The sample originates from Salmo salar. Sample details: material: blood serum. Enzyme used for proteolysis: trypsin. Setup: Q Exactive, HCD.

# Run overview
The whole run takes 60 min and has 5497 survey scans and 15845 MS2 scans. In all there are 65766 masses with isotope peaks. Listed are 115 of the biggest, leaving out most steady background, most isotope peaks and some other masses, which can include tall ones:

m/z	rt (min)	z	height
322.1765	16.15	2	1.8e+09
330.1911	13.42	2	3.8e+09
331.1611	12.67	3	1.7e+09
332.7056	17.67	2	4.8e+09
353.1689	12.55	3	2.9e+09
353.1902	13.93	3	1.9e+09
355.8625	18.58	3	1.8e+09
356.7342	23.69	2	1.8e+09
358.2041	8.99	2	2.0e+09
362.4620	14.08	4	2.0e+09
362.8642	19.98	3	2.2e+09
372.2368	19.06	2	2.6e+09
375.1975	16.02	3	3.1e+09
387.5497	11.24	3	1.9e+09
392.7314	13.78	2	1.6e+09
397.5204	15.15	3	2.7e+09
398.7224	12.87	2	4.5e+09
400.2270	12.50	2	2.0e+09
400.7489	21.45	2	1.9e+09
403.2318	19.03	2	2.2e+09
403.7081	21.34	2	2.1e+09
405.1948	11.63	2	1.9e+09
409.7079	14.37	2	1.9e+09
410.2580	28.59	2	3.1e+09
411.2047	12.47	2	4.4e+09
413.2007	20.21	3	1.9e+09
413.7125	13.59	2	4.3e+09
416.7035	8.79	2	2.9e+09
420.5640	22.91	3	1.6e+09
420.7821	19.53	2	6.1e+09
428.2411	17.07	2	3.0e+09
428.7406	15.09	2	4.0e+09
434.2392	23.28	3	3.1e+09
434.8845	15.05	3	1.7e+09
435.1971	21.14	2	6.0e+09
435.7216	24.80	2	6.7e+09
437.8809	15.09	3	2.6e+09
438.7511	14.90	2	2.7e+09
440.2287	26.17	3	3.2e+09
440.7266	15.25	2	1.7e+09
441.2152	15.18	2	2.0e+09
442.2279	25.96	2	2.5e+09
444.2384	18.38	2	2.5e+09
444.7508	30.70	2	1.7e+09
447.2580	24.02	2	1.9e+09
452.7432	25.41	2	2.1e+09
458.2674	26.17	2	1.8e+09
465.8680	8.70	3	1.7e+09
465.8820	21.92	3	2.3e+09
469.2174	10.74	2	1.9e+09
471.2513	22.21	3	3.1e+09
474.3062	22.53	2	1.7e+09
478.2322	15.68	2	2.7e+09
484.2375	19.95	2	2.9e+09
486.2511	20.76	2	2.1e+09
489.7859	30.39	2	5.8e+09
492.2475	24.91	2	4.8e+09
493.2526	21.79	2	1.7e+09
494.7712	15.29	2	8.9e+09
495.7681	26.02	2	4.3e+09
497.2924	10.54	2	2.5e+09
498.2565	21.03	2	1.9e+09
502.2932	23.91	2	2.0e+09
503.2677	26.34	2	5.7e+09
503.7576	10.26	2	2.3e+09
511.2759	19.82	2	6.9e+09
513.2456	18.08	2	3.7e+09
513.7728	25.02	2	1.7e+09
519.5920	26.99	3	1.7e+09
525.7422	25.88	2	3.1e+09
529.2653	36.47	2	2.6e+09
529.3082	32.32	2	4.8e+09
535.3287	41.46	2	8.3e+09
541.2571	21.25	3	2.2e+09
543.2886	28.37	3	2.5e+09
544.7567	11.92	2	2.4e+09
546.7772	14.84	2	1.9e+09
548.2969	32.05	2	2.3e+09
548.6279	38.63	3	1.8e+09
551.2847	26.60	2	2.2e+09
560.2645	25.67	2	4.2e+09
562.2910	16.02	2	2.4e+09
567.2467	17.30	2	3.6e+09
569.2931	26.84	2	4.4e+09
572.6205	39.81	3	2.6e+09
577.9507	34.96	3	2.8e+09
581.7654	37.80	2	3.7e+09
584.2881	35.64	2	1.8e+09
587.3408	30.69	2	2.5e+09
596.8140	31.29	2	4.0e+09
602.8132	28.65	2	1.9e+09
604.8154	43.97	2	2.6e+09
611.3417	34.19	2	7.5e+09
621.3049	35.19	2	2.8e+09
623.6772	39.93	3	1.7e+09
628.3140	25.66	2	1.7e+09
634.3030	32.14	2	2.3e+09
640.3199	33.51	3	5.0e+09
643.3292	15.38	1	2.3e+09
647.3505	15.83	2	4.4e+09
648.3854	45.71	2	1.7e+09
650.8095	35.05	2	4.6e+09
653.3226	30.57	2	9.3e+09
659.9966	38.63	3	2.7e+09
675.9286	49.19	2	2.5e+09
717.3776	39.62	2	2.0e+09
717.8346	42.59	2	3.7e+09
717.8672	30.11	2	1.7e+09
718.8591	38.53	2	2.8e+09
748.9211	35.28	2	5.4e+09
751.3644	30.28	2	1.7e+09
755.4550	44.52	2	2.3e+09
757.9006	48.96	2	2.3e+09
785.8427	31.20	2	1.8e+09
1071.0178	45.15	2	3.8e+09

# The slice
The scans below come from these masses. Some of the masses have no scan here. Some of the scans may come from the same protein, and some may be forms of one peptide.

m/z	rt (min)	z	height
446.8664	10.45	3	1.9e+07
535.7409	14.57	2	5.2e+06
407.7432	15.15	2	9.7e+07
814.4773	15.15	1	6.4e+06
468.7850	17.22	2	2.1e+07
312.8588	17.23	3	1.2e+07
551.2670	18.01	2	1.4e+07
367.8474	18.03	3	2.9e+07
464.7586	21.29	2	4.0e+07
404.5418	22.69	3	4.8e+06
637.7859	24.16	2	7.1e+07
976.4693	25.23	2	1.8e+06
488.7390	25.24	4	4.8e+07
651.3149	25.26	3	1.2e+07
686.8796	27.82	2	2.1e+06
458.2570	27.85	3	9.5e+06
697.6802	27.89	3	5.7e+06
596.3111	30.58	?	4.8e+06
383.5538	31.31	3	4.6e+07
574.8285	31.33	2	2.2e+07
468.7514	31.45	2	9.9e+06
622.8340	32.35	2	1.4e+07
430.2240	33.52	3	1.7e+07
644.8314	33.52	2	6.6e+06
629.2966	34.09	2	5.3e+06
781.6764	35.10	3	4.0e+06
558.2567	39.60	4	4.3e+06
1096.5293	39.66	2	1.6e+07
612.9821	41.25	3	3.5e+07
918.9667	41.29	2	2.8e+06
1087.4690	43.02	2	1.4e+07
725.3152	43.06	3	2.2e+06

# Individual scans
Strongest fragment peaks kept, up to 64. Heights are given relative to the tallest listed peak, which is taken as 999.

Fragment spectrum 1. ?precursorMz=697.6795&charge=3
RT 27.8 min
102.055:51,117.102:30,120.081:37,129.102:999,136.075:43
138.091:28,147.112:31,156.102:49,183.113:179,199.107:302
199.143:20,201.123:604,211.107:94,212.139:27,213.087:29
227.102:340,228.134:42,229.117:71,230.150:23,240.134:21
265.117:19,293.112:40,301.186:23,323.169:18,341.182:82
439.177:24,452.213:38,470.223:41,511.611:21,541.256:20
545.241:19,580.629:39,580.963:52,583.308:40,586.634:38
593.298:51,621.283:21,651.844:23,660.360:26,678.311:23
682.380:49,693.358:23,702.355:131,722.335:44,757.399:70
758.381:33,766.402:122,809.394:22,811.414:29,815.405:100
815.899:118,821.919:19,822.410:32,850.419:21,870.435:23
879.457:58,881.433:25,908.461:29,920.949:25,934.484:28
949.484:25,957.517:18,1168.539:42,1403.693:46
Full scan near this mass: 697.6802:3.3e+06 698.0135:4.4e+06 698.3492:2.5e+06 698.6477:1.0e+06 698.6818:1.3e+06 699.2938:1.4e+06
Fragment ions: none
Putative peptide: none found

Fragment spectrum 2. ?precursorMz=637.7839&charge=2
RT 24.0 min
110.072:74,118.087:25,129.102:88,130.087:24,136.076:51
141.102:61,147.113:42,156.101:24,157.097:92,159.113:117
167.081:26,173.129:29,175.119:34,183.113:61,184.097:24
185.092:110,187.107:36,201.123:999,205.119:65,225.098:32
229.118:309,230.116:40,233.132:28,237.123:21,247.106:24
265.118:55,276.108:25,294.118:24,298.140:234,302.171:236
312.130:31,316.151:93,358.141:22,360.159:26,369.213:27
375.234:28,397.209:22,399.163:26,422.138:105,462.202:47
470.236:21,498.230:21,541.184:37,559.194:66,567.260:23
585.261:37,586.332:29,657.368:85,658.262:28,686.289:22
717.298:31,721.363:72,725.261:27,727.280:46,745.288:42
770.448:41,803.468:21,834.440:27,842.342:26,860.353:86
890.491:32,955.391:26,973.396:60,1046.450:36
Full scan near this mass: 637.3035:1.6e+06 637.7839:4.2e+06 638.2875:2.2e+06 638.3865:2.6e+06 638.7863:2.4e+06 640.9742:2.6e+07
Fragment ions: none
Putative peptide: unassigned

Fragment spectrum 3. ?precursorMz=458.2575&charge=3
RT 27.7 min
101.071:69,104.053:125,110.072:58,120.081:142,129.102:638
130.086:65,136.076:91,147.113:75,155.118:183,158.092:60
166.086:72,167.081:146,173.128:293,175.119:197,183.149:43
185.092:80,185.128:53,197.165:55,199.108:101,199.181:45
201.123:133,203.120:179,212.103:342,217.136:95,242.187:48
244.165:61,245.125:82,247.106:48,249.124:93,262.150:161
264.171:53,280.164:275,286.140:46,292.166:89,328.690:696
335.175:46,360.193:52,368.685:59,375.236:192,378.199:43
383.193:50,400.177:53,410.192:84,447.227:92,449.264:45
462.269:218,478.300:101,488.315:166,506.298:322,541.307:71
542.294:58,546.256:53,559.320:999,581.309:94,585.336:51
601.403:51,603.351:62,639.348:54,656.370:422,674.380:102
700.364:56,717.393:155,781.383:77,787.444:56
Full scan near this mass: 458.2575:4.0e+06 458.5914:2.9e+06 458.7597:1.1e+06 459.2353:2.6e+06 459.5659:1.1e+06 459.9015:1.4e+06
Fragment ions: 175.119 -> y1 +R, 262.150 -> y2 +S, 375.236 -> y3 +I, 462.269 -> y4 +S, 559.320 -> y5 +P, 280.164 -> y5^2+, 656.370 -> y6 +P, 328.690 -> y6^2+, 541.307 -> y10^2+, 292.166 -> b2 +KY, 506.298 -> b4 +TL, 603.351 -> b5 +P, 717.393 -> b6 +N, 158.092 -> y1-17, 245.125 -> y2-17, 542.294 -> y5-17, 639.348 -> y6-17, 585.336 -> b5-18, 700.364 -> b6-17, 264.171 -> a2, 478.300 -> a4, 167.081 -> int. PS-18, 173.128 -> int. SI-28, 185.092 -> int. PS, 201.123 -> int. SI, 212.103 -> int. PN, 360.193 -> int. YTL-18, 378.199 -> int. YTL, 136.076 -> immonium Y
Putative peptide: KYTLPNPPSISR [99%]

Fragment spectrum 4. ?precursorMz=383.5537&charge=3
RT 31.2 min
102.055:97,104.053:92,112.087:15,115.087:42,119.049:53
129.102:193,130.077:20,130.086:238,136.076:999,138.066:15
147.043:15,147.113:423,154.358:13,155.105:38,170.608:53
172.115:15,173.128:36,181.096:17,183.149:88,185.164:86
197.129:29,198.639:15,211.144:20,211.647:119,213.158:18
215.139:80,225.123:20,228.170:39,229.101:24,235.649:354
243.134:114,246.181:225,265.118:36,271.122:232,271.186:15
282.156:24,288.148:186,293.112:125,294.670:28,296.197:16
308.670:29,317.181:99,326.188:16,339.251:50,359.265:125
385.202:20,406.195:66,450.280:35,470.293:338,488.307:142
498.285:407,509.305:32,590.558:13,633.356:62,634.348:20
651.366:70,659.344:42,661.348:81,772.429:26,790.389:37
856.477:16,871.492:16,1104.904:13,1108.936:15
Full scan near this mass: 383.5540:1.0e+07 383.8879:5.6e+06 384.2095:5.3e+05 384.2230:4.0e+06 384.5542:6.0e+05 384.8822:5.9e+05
Fragment ions: 147.113 -> y1 +K, 246.181 -> y2 +V, 359.265 -> y3 +L, 488.307 -> y4 +E, 651.366 -> y5 +Y, 326.188 -> y5^2+, 509.305 -> y8^2+ +RPL, 288.148 -> b2 +MR, 385.202 -> b3 +P, 498.285 -> b4 +L, 661.348 -> b5 +Y, 790.389 -> b6 +E, 129.102 -> y1-18, 130.086 -> y1-17, 228.170 -> y2-18, 470.293 -> y4-18, 235.649 -> y4-18^2+, 633.356 -> y5-18, 634.348 -> y5-17, 317.181 -> y5-18^2+, 271.122 -> b2-17, 183.149 -> int. PL-28, 185.164 -> int. LV-28, 211.144 -> int. PL, 213.158 -> int. LV, 215.139 -> int. EL-28, 225.123 -> int. EL-18, 243.134 -> int. EL, 265.118 -> int. YE-28, 293.112 -> int. YE, 406.195 -> int. LYE, 102.055 -> immonium E, 104.053 -> immonium M, 112.087 -> immonium R-17, 136.076 -> immonium Y
Putative peptide: MRPLYELVK [99%]

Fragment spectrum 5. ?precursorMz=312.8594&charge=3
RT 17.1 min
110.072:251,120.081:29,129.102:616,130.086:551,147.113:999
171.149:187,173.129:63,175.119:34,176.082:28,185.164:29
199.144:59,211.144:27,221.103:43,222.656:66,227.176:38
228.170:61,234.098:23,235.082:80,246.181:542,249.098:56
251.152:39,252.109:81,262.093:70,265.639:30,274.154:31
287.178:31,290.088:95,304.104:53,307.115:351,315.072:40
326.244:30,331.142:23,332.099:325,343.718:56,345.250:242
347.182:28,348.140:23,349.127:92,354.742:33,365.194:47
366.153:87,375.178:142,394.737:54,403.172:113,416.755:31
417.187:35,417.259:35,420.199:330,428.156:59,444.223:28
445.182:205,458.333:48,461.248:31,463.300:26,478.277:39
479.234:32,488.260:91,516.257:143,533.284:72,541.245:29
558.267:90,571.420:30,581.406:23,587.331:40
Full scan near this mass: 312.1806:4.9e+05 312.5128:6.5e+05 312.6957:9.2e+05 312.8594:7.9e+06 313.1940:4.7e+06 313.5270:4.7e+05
Fragment ions: 147.113 -> y1 +K, 246.181 -> y2 +V, 345.250 -> y3 +V, 173.129 -> y3^2+, 458.333 -> y4 +L, 571.420 -> y5 +L, 354.742 -> y6^2+ +H, 366.153 -> b3 +NNH, 479.234 -> b4 +L, 129.102 -> y1-18, 130.086 -> y1-17, 228.170 -> y2-18, 348.140 -> b3-18, 349.127 -> b3-17, 171.149 -> int. VV-28, 199.144 -> int. VV, 227.176 -> int. LL, 251.152 -> int. HL, 252.109 -> int. NH, 326.244 -> int. LLV, 365.194 -> int. NHL, 463.300 -> int. HLLV, 478.277 -> int. NHLL, 110.072 -> immonium H
Putative peptide: NNHLLVVK [99%]

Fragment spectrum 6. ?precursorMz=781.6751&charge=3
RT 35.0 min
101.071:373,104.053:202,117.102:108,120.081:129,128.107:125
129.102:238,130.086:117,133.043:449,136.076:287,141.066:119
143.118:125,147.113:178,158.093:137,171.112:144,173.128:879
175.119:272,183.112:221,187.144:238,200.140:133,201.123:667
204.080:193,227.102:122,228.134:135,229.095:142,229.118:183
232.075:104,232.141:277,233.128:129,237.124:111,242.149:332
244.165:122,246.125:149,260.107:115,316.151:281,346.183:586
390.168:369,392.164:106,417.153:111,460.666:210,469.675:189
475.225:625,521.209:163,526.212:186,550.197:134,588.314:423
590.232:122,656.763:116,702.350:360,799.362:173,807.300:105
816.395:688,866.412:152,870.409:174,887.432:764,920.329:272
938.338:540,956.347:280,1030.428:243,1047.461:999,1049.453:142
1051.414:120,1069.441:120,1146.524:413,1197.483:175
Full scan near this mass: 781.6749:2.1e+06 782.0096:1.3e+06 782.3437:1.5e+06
Fragment ions: 175.119 -> y1 +R, 232.141 -> y2 +G, 346.183 -> y3 +N, 475.225 -> y4 +E, 588.314 -> y5 +L, 702.350 -> y6 +N, 816.395 -> y7 +N, 887.432 -> y8 +A, 1047.461 -> y9 +C[Carbamidomethyl], 1146.524 -> y10 +V, 392.164 -> b3 +MPY, 521.209 -> b4 +E, 956.347 -> b8, 1069.441 -> b9 +L, 1197.483 -> b10 +Q, 158.093 -> y1-17, 799.362 -> y7-17, 870.409 -> y8-17, 1030.428 -> y9-17, 1049.453 -> y18-17^2+, 938.338 -> b8-18, 1051.414 -> b9-18, 173.128 -> int. SL-28, 183.112 -> int. SL-18, 200.140 -> int. QV-28, 201.123 -> int. SL, 204.080 -> int. C[Carbamidomethyl]A-28, 228.134 -> int. QV, 229.095 -> int. NN, 232.075 -> int. C[Carbamidomethyl]A, 242.149 -> int. LQ, 260.107 -> int. VC[Carbamidomethyl], 390.168 -> int. PYE, 550.197 -> int. PYEC[Carbamidomethyl], 101.071 -> immonium Q, 104.053 -> immonium M, 133.043 -> immonium C(cam), 136.076 -> immonium Y
Putative peptide: MPYEC[Carbamidomethyl]TSSLQVC[Carbamidomethyl]ANNLENGR [99%]

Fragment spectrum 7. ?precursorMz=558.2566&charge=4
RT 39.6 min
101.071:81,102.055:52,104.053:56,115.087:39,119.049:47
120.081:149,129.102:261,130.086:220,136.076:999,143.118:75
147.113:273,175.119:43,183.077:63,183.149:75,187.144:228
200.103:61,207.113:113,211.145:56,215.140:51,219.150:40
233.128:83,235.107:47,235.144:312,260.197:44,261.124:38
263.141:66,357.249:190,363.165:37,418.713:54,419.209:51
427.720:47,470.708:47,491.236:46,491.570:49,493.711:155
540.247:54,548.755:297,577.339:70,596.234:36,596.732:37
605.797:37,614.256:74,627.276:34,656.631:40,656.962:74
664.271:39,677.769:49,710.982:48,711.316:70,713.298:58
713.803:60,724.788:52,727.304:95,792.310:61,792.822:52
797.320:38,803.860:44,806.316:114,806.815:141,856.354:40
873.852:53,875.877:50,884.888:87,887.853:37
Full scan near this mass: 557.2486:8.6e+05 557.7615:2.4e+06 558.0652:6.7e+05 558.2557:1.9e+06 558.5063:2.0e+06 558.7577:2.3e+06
Fragment ions: 147.113 -> y1 +K, 260.197 -> y2 +L, 357.249 -> y3 +P, 577.339 -> y5 +GY, 884.888 -> y16^2+, 263.141 -> b2 +VY, 129.102 -> y1-18, 130.086 -> y1-17, 875.877 -> y16-18^2+, 235.144 -> a2, 363.165 -> int. YAQ, 101.071 -> immonium Q, 102.055 -> immonium E, 120.081 -> immonium F, 136.076 -> immonium Y
Putative peptide: VYAQYSSFSVGPEAEGYPLK with a calcium ion in place of two protons (+37.947 Da); the site is not settled [40%]

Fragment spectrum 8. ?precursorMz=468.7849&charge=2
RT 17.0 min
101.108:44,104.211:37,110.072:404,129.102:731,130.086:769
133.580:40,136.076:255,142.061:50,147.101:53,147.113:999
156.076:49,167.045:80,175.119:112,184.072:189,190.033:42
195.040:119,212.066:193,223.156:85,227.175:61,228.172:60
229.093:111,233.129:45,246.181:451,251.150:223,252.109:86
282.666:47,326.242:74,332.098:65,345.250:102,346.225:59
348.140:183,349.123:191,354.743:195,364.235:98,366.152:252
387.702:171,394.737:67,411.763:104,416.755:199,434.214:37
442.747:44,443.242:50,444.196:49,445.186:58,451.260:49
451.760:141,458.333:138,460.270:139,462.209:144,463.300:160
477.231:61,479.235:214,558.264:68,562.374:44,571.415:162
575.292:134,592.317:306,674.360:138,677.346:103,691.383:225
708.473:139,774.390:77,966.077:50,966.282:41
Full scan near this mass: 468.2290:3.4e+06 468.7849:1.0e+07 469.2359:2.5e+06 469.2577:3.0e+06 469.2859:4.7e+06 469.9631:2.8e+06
The same neutral mass as scan 5, in a different charge state and at about the same time. Shared peaks include scan 5's b3, b4, y1, y2, y3, y4, y5 and y6^2+.
Fragment ions: 147.113 -> y1 +K, 246.181 -> y2 +V, 345.250 -> y3 +V, 458.333 -> y4 +L, 571.415 -> y5 +L, 708.473 -> y6 +H, 354.743 -> y6^2+, 411.763 -> y7^2+ +N, 229.093 -> b2 +NN, 366.152 -> b3 +H, 479.235 -> b4 +L, 592.317 -> b5 +L, 691.383 -> b6 +V, 129.102 -> y1-18, 130.086 -> y1-17, 228.172 -> y2-18, 346.225 -> y6-17^2+, 212.066 -> b2-17, 348.140 -> b3-18, 349.123 -> b3-17, 462.209 -> b4-17, 575.292 -> b5-17, 674.360 -> b6-17, 460.270 -> precursor-17^2+, 223.156 -> int. HL-28, 227.175 -> int. LL, 251.150 -> int. HL, 252.109 -> int. NH, 326.242 -> int. LLV, 364.235 -> int. HLL, 463.300 -> int. HLLV, 101.108 -> immonium K, 110.072 -> immonium H
Putative peptide: NNHLLVVK [99%]

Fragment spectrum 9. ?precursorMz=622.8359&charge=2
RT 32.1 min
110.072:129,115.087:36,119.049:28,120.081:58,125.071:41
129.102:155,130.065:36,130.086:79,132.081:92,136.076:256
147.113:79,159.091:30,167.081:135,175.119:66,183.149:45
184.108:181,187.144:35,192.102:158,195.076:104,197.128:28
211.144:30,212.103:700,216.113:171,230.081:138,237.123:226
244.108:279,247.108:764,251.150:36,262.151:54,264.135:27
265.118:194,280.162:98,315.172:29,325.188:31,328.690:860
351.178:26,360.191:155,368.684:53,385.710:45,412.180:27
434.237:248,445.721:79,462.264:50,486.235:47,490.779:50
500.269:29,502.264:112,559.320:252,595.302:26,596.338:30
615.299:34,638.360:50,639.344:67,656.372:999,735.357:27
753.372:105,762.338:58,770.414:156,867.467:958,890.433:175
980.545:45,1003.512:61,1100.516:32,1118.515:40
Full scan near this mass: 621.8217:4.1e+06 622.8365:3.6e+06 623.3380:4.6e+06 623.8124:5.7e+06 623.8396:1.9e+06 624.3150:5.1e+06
Against scan 3, the neutral mass is about 128.09 Da lighter. The peaks in common include scan 3's y1, y2, y4, y5, y5^2+, y6 and y6^2+.
Fragment ions: 175.119 -> y1 +R, 262.151 -> y2 +S, 462.264 -> y4 +SI, 559.320 -> y5 +P, 280.162 -> y5^2+, 656.372 -> y6 +P, 328.690 -> y6^2+, 770.414 -> y7 +N, 385.710 -> y7^2+, 867.467 -> y8 +P, 434.237 -> y8^2+, 980.545 -> y9 +L, 490.779 -> y9^2+, 265.118 -> b2 +YT, 638.360 -> y6-18, 639.344 -> y6-17, 247.108 -> b2-18, 360.191 -> b3-18, 237.123 -> a2, 183.149 -> int. LP-28, 184.108 -> int. PN-28, 211.144 -> int. LP, 212.103 -> int. PN, 325.188 -> int. LPN, 136.076 -> immonium Y
Putative peptide: YTLPNPPSISR [99%]

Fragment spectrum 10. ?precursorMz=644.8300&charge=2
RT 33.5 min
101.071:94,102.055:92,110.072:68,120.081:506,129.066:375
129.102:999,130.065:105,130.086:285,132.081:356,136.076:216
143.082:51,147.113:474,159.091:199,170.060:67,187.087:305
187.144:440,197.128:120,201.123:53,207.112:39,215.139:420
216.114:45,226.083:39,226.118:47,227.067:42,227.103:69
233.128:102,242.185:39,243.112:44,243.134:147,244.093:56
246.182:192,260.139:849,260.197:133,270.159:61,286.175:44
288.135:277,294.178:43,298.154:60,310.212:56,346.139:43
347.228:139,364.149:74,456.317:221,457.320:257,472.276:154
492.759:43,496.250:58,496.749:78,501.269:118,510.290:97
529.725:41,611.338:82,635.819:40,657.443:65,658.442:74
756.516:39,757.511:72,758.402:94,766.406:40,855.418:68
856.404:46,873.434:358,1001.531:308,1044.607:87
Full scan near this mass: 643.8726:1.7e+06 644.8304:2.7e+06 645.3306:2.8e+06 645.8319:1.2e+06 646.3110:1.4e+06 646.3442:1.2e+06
Fragment ions: 147.113 -> y1 +K, 260.197 -> y2 +L, 347.228 -> y3 +S, 510.290 -> y4 +Y, 611.338 -> y5 +T, 758.402 -> y6 +F, 873.434 -> y7 +D, 1001.531 -> y8 +K, 501.269 -> y8^2+, 288.135 -> b2 +TW, 129.102 -> y1-18, 130.086 -> y1-17, 242.185 -> y2-18, 855.418 -> y7-18, 856.404 -> y7-17, 492.759 -> y8-17^2+, 260.139 -> a2, 635.819 -> precursor-18^2+, 201.123 -> int. SL, 346.139 -> int. DFT-18, 364.149 -> int. DFT, 120.081 -> immonium F, 136.076 -> immonium Y, 159.091 -> immonium W
Putative peptide: TWKDFTYSLK [99%]

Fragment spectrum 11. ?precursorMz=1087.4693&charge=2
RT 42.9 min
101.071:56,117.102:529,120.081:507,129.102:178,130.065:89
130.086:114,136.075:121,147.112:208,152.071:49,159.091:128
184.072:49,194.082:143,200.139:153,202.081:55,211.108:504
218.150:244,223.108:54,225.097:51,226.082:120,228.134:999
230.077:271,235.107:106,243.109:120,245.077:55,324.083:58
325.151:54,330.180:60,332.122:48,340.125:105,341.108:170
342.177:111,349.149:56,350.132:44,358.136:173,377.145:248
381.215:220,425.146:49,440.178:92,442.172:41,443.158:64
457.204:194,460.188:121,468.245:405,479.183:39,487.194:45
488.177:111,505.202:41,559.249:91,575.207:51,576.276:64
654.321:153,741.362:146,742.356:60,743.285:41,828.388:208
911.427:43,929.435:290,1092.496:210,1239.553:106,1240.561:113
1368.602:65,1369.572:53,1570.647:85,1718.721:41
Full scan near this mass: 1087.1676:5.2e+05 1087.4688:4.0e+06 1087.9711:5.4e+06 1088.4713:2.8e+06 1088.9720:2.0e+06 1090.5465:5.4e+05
Fragment ions: 147.112 -> y1 +K, 218.150 -> y2 +A, 381.215 -> y3 +Y, 468.245 -> y4 +S, 654.321 -> y5 +W, 741.362 -> y6 +S, 828.388 -> y7 +S, 929.435 -> y8 +T, 1092.496 -> y9 +Y, 1239.553 -> y10 +F, 1368.602 -> y11 +E, 228.134 -> b2 +VQ, 342.177 -> b3 +N, 457.204 -> b4 +D, 129.102 -> y1-18, 130.086 -> y1-17, 911.427 -> y8-18, 211.108 -> b2-17, 325.151 -> b3-17, 440.178 -> b4-17, 200.139 -> a2, 202.081 -> int. ND-28, 230.077 -> int. ND, 235.107 -> int. FS, 243.109 -> int. QN, 245.077 -> int. DE, 332.122 -> int. DFS-18, 350.132 -> int. DFS, 358.136 -> int. QND, 377.145 -> int. NDF, 505.202 -> int. QNDF, 101.071 -> immonium Q, 120.081 -> immonium F, 136.075 -> immonium Y, 159.091 -> immonium W, 1240.561 -> y10 iso1
Putative peptide: VQNDFSDEFYTSSWSYAK [99%]

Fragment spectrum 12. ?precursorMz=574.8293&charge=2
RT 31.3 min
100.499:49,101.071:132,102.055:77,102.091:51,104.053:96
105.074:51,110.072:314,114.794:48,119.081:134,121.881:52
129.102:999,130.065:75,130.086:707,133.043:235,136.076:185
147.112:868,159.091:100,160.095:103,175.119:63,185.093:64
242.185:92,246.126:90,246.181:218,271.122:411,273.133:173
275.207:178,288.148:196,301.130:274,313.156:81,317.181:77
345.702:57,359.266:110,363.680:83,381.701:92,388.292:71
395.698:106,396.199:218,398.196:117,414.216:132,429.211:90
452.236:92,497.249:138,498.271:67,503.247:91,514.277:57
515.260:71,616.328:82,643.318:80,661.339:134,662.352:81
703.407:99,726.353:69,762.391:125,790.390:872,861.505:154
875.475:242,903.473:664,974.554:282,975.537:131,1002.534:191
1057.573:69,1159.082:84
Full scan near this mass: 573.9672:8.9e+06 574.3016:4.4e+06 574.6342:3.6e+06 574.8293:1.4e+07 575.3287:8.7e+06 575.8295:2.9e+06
The same neutral mass as scan 4, in a different charge state and at about the same time. Recurring here: that scan's b2, b6, y1, y2 and y3.
Fragment ions: 147.112 -> y1 +K, 246.181 -> y2 +V, 359.266 -> y3 +L, 861.505 -> y7, 288.148 -> b2 +MR, 790.390 -> b6, 395.698 -> b6^2+, 903.473 -> b7 +L, 452.236 -> b7^2+, 1002.534 -> b8 +V, 129.102 -> y1-18, 130.086 -> y1-17, 317.181 -> y5-18^2+, 271.122 -> b2-17, 762.391 -> a6, 875.475 -> a7, 503.247 -> int. PLYE, 616.328 -> int. PLYEL, 102.055 -> immonium E, 104.053 -> immonium M, 136.076 -> immonium Y
Putative peptide: MRPLYELVK [99%]
Further peaks fit a co-eluting peptide: HYLTQTC[Carbamidomethyl]IEWLKK (3+), giving 275.207 -> y2, 301.130 -> b2, 388.292 -> y3, 414.216 -> b3, 515.260 -> b4, 643.318 -> b5, 703.407 -> y5

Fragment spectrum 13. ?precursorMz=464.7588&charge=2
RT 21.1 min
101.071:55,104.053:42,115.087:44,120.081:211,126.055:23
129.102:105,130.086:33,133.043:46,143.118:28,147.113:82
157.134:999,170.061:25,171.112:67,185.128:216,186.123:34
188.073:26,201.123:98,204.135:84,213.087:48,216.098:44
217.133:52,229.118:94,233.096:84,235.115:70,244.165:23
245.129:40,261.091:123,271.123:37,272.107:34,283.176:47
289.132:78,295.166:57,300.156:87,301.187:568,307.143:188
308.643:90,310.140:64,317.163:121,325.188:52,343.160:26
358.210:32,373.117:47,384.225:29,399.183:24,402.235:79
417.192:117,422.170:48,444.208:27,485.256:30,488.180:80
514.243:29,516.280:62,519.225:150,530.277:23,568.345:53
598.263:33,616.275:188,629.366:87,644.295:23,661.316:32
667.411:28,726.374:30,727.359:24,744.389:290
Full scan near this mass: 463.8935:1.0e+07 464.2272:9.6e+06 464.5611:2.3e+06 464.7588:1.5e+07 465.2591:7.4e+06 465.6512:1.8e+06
Fragment ions: 147.113 -> y1 +K, 204.135 -> y2 +G, 301.187 -> y3 +P, 402.235 -> y4 +T, 516.280 -> y5 +N, 629.366 -> y6 +L, 744.389 -> y7 +D, 185.128 -> b2 +AL, 300.156 -> b3 +D, 129.102 -> y1-18, 130.086 -> y1-17, 186.123 -> y2-18, 283.176 -> y3-18, 384.225 -> y4-18, 726.374 -> y7-18, 727.359 -> y7-17, 157.134 -> a2, 201.123 -> int. LD-28, 216.098 -> int. NT, 229.118 -> int. LD, 343.160 -> int. DLN, 444.208 -> int. DLNT
Putative peptide: ALDLNTPGK [99%]
Further peaks fit a co-eluting peptide: C[Carbamidomethyl]KQPFLPPDC[Carbamidomethyl]K (3+), giving 289.132 -> b2, 307.143 -> y2, 417.192 -> b3, 422.170 -> y3, 514.243 -> b4, 519.225 -> y4, 616.275 -> y5, 661.316 -> b5

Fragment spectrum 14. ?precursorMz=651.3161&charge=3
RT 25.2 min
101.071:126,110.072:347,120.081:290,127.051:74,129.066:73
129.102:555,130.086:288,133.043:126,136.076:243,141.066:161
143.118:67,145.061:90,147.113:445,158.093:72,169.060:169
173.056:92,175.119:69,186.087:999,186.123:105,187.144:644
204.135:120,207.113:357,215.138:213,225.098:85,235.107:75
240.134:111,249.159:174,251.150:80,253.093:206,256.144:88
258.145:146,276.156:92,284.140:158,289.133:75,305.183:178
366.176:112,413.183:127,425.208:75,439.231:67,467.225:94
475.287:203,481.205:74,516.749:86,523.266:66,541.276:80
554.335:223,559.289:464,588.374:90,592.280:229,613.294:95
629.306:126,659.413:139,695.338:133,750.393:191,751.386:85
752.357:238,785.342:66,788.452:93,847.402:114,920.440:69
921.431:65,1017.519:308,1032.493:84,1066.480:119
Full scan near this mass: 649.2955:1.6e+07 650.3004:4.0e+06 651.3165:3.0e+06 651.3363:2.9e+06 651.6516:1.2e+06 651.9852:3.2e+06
Fragment ions: 147.113 -> y1 +K, 276.156 -> y2 +E, 559.289 -> y4 +PW, 1032.493 -> y8, 516.749 -> y8^2+, 629.306 -> y11^2+ +GPA, 215.138 -> b2 +TL, 467.225 -> b4 +DH, 695.338 -> b6 +LD, 752.357 -> b7 +G, 425.208 -> b8^2+ +P, 920.440 -> b9 +A, 129.102 -> y1-18, 130.086 -> y1-17, 258.145 -> y2-18, 541.276 -> y4-18, 592.280 -> y10-17^2+, 187.144 -> a2, 439.231 -> a4, 366.176 -> int. LDH, 413.183 -> int. PWE, 481.205 -> int. DHLD, 101.071 -> immonium Q, 110.072 -> immonium H, 133.043 -> immonium C(cam)
Putative peptide: TLDHLDGPAGQC[Carbamidomethyl]KPWEK [99%]
Further peaks fit a co-eluting peptide: ANVDNEALGLTGK (2+), giving 186.087 -> b2, 204.135 -> y2, 305.183 -> y3, 475.287 -> y5, 588.374 -> y6, 659.413 -> y7, 788.452 -> y8, 1017.519 -> y10

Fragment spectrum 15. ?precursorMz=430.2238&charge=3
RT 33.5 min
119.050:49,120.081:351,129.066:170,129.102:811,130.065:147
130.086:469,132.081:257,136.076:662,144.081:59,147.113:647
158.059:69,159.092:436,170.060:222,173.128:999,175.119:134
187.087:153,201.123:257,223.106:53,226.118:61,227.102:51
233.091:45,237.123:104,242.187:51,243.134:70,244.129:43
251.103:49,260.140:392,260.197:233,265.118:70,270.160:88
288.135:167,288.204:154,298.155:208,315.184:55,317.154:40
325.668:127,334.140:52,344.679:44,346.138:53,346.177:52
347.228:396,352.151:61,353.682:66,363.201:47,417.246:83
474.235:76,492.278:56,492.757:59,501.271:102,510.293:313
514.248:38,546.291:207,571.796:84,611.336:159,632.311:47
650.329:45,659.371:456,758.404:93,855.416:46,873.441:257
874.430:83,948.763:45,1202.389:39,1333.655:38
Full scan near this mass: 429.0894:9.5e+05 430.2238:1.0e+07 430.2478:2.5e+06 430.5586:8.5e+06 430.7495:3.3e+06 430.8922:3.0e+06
Same neutral mass as scan 10, in a different charge state and at about the same time. The peaks in common include scan 10's y1, y2, y3, y4, y5, y6, y7 and y8^2+.
Fragment ions: 147.113 -> y1 +K, 260.197 -> y2 +L, 347.228 -> y3 +S, 510.293 -> y4 +Y, 611.336 -> y5 +T, 758.404 -> y6 +F, 873.441 -> y7 +D, 501.271 -> y8^2+ +K, 288.135 -> b2 +TW, 129.102 -> y1-18, 130.086 -> y1-17, 242.187 -> y2-18, 492.278 -> y4-18, 855.416 -> y7-18, 492.757 -> y8-17^2+, 260.140 -> a2, 173.128 -> int. SL-28, 201.123 -> int. SL, 223.106 -> int. YS-28, 233.091 -> int. YS-18, 237.123 -> int. TY-28, 244.129 -> int. KD, 251.103 -> int. YS, 265.118 -> int. TY, 315.184 -> int. WK, 334.140 -> int. TYS-18, 352.151 -> int. TYS, 120.081 -> immonium F, 136.076 -> immonium Y, 159.092 -> immonium W
Putative peptide: TWKDFTYSLK [99%]

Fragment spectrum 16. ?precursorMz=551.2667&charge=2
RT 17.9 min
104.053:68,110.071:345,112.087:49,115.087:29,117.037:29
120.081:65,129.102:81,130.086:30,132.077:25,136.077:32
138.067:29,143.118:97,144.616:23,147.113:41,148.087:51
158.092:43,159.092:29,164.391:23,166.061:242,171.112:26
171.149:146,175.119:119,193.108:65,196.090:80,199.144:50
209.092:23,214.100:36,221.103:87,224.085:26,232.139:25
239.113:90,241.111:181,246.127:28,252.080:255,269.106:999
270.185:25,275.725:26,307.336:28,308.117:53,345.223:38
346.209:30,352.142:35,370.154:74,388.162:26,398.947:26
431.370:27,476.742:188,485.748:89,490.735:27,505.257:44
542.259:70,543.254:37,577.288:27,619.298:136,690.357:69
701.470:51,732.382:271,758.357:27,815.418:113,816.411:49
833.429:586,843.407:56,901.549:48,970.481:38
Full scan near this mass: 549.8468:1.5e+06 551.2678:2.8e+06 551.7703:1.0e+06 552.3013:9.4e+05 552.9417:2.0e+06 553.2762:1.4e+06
Fragment ions: 175.119 -> y1 +R, 232.139 -> y2 +G, 345.223 -> y3 +L, 505.257 -> y4 +C[Carbamidomethyl], 619.298 -> y5 +N, 732.382 -> y6 +L, 833.429 -> y7 +T, 970.481 -> y8 +H, 485.748 -> y8^2+, 269.106 -> b2 +MH, 370.154 -> b3 +T, 158.092 -> y1-17, 815.418 -> y7-18, 476.742 -> y8-18^2+, 352.142 -> b3-18, 241.111 -> a2, 542.259 -> precursor-18^2+, 143.118 -> int. LG-28, 171.112 -> int. LG, 221.103 -> int. HT-18, 239.113 -> int. HT, 388.162 -> int. LNC[Carbamidomethyl], 104.053 -> immonium M, 110.071 -> immonium H, 112.087 -> immonium R-17
Putative peptide: MHTLNC[Carbamidomethyl]LGR [99%]

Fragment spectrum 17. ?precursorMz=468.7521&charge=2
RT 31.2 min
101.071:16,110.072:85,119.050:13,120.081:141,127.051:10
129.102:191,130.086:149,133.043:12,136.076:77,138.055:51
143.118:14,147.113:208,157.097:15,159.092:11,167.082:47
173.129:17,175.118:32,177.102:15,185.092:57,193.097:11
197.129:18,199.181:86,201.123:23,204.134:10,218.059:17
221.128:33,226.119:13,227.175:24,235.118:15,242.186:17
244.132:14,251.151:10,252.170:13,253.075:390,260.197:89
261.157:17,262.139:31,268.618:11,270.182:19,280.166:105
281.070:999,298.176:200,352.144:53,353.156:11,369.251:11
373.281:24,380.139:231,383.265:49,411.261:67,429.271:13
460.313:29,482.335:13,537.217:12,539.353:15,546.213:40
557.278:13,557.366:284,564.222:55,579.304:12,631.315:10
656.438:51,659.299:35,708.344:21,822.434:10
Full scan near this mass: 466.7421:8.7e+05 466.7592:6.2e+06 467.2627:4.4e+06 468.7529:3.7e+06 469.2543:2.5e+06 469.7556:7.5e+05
Fragment ions: 147.113 -> y1 +K, 260.197 -> y2 +L, 373.281 -> y3 +L, 460.313 -> y4 +S, 557.366 -> y5 +P, 656.438 -> y6 +V, 281.070 -> b2 +C[Pyro-carbamidomethyl]H, 380.139 -> b3 +V, 564.222 -> b5 +PS, 129.102 -> y1-18, 130.086 -> y1-17, 242.186 -> y2-18, 539.353 -> y5-18, 270.182 -> y5-18^2+, 546.213 -> b5-18, 659.299 -> b6-18, 253.075 -> a2, 352.144 -> a3, 157.097 -> int. PS-28, 167.082 -> int. PS-18, 173.129 -> int. SL-28, 185.092 -> int. PS, 197.129 -> int. VP, 199.181 -> int. LL-28, 201.123 -> int. SL, 227.175 -> int. LL, 280.166 -> int. PSL-18, 298.176 -> int. PSL, 411.261 -> int. PSLL, 110.072 -> immonium H
Putative peptide: C[Pyro-carbamidomethyl]HVPSLLK [75%]

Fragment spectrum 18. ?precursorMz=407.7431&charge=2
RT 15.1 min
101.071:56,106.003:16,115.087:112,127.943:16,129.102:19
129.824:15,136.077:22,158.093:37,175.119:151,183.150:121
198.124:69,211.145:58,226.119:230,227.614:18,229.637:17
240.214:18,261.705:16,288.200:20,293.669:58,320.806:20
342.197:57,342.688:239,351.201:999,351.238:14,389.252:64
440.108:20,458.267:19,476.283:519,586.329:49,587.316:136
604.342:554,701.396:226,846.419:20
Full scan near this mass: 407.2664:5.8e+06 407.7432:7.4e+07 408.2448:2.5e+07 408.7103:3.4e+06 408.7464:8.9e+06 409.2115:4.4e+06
Fragment ions: 175.119 -> y1 +R, 288.200 -> y2 +L, 389.252 -> y3 +T, 476.283 -> y4 +S, 604.342 -> y5 +Q, 701.396 -> y6 +P, 351.201 -> y6^2+, 211.145 -> b2 +LP, 158.093 -> y1-17, 229.637 -> y4-18^2+, 586.329 -> y5-18, 587.316 -> y5-17, 293.669 -> y5-18^2+, 342.197 -> y6-18^2+, 342.688 -> y6-17^2+, 183.150 -> a2, 198.124 -> int. PQ-28, 226.119 -> int. PQ, 101.071 -> immonium Q
Putative peptide: LPQSTLR [99%]

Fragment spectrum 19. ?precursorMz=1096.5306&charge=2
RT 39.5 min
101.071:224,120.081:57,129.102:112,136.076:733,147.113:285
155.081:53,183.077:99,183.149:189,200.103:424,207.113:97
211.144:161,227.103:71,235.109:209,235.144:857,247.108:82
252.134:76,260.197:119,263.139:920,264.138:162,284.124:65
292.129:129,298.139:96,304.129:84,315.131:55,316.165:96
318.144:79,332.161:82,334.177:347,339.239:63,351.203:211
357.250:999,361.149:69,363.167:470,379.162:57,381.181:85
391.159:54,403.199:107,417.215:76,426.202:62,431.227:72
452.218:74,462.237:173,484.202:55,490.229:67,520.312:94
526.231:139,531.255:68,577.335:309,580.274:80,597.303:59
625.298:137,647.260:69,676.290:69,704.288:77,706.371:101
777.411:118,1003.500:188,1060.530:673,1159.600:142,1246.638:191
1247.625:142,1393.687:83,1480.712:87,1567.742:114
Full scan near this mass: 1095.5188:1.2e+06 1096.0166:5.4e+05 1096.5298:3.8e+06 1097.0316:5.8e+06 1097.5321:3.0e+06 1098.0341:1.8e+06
Fragment ions: 147.113 -> y1 +K, 260.197 -> y2 +L, 357.250 -> y3 +P, 520.312 -> y4 +Y, 577.335 -> y5 +G, 706.371 -> y6 +E, 777.411 -> y7 +A, 1003.500 -> y9 +PE, 1060.530 -> y10 +G, 1159.600 -> y11 +V, 1246.638 -> y12 +S, 1393.687 -> y13 +F, 1480.712 -> y14 +S, 1567.742 -> y15 +S, 263.139 -> b2 +VY, 334.177 -> b3 +A, 462.237 -> b4 +Q, 625.298 -> b5 +Y, 129.102 -> y1-18, 339.239 -> y3-18, 316.165 -> b3-18, 235.144 -> a2, 597.303 -> a5, 155.081 -> int. GP, 183.149 -> int. PL-28, 200.103 -> int. AQ, 207.113 -> int. YA-28, 211.144 -> int. PL, 227.103 -> int. PE, 235.109 -> int. YA, 284.124 -> int. GPE, 292.129 -> int. QY, 298.139 -> int. PEA, 318.144 -> int. GYP, 361.149 -> int. QYS-18, 363.167 -> int. YAQ, 379.162 -> int. QYS, 431.227 -> int. GYPL, 484.202 -> int. PEAEG, 526.231 -> int. YAQY, 101.071 -> immonium Q, 120.081 -> immonium F, 136.076 -> immonium Y
Putative peptide: VYAQYSSFSVGPEAEGYPLK [99%]

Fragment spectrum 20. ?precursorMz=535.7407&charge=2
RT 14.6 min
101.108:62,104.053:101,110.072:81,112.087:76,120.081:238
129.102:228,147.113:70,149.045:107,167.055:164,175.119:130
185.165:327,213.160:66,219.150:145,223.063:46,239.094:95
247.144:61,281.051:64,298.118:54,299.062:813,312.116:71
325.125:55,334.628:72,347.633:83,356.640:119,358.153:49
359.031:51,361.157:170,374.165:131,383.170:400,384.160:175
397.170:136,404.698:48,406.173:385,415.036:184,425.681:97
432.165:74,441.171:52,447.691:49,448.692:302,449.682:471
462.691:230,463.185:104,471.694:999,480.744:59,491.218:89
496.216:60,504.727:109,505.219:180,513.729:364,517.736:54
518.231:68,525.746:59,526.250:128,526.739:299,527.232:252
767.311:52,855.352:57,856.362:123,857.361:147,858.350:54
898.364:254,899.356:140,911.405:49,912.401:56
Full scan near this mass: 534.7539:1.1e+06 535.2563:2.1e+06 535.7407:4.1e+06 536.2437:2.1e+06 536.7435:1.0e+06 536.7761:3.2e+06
Fragment ions: none
Putative peptide: none found

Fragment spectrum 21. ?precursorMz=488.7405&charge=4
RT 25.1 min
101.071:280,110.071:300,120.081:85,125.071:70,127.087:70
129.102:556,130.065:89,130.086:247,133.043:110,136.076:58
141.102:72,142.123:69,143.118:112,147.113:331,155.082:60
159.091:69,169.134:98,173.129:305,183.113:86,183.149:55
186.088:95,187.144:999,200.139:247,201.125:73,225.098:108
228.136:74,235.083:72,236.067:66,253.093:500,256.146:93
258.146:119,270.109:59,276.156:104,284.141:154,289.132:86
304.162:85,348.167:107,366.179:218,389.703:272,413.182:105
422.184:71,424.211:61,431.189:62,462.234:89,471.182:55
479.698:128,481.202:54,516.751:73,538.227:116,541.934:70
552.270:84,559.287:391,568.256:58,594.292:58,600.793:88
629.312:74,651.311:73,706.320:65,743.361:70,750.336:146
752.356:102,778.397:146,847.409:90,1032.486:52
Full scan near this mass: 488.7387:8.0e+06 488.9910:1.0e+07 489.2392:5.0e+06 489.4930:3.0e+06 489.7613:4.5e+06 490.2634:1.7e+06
The same neutral mass as scan 14, in a different charge state and at about the same time. Recurring here: that scan's b7, y1, y2, y4, y8, y8^2+ and y11^2+.
Fragment ions: 147.113 -> y1 +K, 276.156 -> y2 +E, 462.234 -> y3 +W, 559.287 -> y4 +P, 847.409 -> y6 +C[Carbamidomethyl]K, 424.211 -> y6^2+, 1032.486 -> y8 +GQ, 516.751 -> y8^2+, 552.270 -> y9^2+ +A, 600.793 -> y10^2+ +P, 629.312 -> y11^2+ +G, 743.361 -> y13^2+ +LD, 348.167 -> b6^2+, 752.356 -> b7 +G, 129.102 -> y1-18, 130.086 -> y1-17, 258.146 -> y2-18, 130.065 -> y2-17^2+, 187.144 -> a2, 651.311 -> precursor^3+, 270.109 -> int. DGP, 366.179 -> int. LDH, 413.182 -> int. PWE, 481.202 -> int. DHLD, 101.071 -> immonium Q, 110.071 -> immonium H, 133.043 -> immonium C(cam), 159.091 -> immonium W
Putative peptide: TLDHLDGPAGQC[Carbamidomethyl]KPWEK [99%]

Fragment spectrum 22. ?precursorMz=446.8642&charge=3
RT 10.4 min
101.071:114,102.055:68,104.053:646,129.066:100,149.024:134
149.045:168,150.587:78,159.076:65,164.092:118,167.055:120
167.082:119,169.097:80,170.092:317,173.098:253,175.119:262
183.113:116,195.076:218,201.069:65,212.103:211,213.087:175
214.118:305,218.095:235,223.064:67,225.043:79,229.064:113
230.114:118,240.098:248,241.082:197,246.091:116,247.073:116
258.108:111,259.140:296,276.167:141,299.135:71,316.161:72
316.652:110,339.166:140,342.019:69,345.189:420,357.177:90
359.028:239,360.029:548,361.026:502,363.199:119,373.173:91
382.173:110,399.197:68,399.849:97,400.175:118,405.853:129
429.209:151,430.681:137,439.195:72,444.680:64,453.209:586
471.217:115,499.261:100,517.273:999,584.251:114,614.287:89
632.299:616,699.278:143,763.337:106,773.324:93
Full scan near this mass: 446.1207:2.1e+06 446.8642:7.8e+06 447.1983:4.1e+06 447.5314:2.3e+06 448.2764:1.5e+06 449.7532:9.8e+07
Fragment ions: none
Putative peptide: no peptide assigned

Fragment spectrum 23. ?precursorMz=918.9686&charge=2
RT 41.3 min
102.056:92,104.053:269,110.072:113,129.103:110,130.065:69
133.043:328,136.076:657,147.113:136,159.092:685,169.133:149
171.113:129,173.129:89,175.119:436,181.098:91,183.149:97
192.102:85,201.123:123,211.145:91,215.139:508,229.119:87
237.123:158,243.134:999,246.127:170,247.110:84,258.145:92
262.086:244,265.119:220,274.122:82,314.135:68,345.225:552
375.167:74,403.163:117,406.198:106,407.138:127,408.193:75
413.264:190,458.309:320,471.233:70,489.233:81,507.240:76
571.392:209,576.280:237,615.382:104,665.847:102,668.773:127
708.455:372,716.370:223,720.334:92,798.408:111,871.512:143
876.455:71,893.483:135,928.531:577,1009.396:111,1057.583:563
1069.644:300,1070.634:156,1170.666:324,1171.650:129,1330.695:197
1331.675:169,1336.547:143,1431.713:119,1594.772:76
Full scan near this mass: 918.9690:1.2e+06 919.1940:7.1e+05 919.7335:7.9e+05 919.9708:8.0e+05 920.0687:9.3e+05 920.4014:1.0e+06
Fragment ions: 175.119 -> y1 +R, 345.225 -> y3 +GI, 458.309 -> y4 +I, 571.392 -> y5 +L, 708.455 -> y6 +H, 871.512 -> y7 +Y, 928.531 -> y8 +G, 1057.583 -> y9 +E, 1170.666 -> y10 +I, 1330.695 -> y11 +C[Carbamidomethyl], 665.847 -> y11^2+, 716.370 -> y12^2+ +T, 243.134 -> b2 +IE, 406.198 -> b3 +Y, 507.240 -> b4 +T, 489.233 -> b4-18, 215.139 -> a2, 171.113 -> int. IG, 237.123 -> int. YT-28, 246.127 -> int. C[Carbamidomethyl]I-28, 247.110 -> int. YT-18, 262.086 -> int. TC[Carbamidomethyl], 265.119 -> int. YT, 274.122 -> int. C[Carbamidomethyl]I, 375.167 -> int. TC[Carbamidomethyl]I, 403.163 -> int. C[Carbamidomethyl]IE, 471.233 -> int. GYHL, 102.056 -> immonium E, 110.072 -> immonium H, 133.043 -> immonium C(cam), 136.076 -> immonium Y
Putative peptide: IEYTC[Carbamidomethyl]IEGYHLIGIR [99%]
Further peaks fit a co-eluting peptide: YPLDSQATVEMWPTEC[Carbamidomethyl]EGSPAC[Carbamidomethyl]TK (3+), giving 147.113 -> y1, 408.193 -> y3, 576.280 -> y5, 720.334 -> y7, 1336.547 -> y12

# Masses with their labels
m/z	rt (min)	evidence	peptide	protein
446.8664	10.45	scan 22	unknown	-
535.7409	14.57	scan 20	unknown	-
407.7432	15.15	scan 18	LPQSTLR	CO7
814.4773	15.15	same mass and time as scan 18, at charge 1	LPQSTLR	CO7
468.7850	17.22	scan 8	NNHLLVVK	CO7
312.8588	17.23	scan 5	NNHLLVVK	CO7
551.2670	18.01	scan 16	MHTLNC[Carbamidomethyl]LGR	CO7
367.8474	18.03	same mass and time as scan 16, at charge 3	MHTLNC[Carbamidomethyl]LGR	CO7
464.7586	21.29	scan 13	ALDLNTPGK	CO7
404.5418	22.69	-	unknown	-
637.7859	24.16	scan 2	unknown	-
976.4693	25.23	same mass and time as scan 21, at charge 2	TLDHLDGPAGQC[Carbamidomethyl]KPWEK	CO7
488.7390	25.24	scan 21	TLDHLDGPAGQC[Carbamidomethyl]KPWEK	CO7
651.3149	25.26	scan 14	TLDHLDGPAGQC[Carbamidomethyl]KPWEK	CO7
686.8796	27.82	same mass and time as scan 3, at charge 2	KYTLPNPPSISR	CO7
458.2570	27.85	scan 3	KYTLPNPPSISR	CO7
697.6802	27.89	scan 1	unknown	-
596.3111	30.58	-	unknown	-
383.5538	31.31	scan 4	MRPLYELVK	CO7
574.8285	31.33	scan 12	MRPLYELVK	CO7
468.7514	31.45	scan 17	C[Pyro-carbamidomethyl]HVPSLLK (uncertain)	CO7, if the peptide is right
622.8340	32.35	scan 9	YTLPNPPSISR	CO7
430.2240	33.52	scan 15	TWKDFTYSLK	Microfibril-associated glycoprotein 4 isoform X2 (A0A1S3QFM1)
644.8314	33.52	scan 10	TWKDFTYSLK	Microfibril-associated glycoprotein 4 isoform X2 (A0A1S3QFM1)
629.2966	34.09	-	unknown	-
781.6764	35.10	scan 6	MPYEC[Carbamidomethyl]TSSLQVC[Carbamidomethyl]ANNLENGR	CO7
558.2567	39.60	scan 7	VYAQYSSFSVGPEAEGYPLK with a calcium ion in place of two protons (+37.947 Da) (unlocalised) (only a guess)	Microfibril-associated glycoprotein 4 isoform X2 (A0A1S3QFM1), if the peptide is right
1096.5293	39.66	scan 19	VYAQYSSFSVGPEAEGYPLK	Microfibril-associated glycoprotein 4 isoform X2 (A0A1S3QFM1)
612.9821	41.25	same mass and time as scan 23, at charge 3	IEYTC[Carbamidomethyl]IEGYHLIGIR	CO7
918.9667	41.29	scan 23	IEYTC[Carbamidomethyl]IEGYHLIGIR	CO7
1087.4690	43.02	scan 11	VQNDFSDEFYTSSWSYAK	CO7
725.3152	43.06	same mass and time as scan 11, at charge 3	VQNDFSDEFYTSSWSYAK	CO7

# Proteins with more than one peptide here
- Scans 3, 4, 5, 6, 8, 9, 11, 12, 13, 14, 16, 18, 21 and 23: 11 peptides of Complement component C7 (CO7, B5X0R1). These scans cover residues 182-188, 195-212, 241-248, 354-365, 387-395, 418-426, 593-607, 692-708, 718-737 and 746-754 of its 845 residues. Scan 17 may belong here too.
- Scans 10, 15 and 19: 2 peptides of Microfibril-associated glycoprotein 4 isoform X2 (LOC106591551, A0A1S3QFM1). These scans cover residues 126-145 and 217-226 of its 237 residues. Scan 7 may belong here too.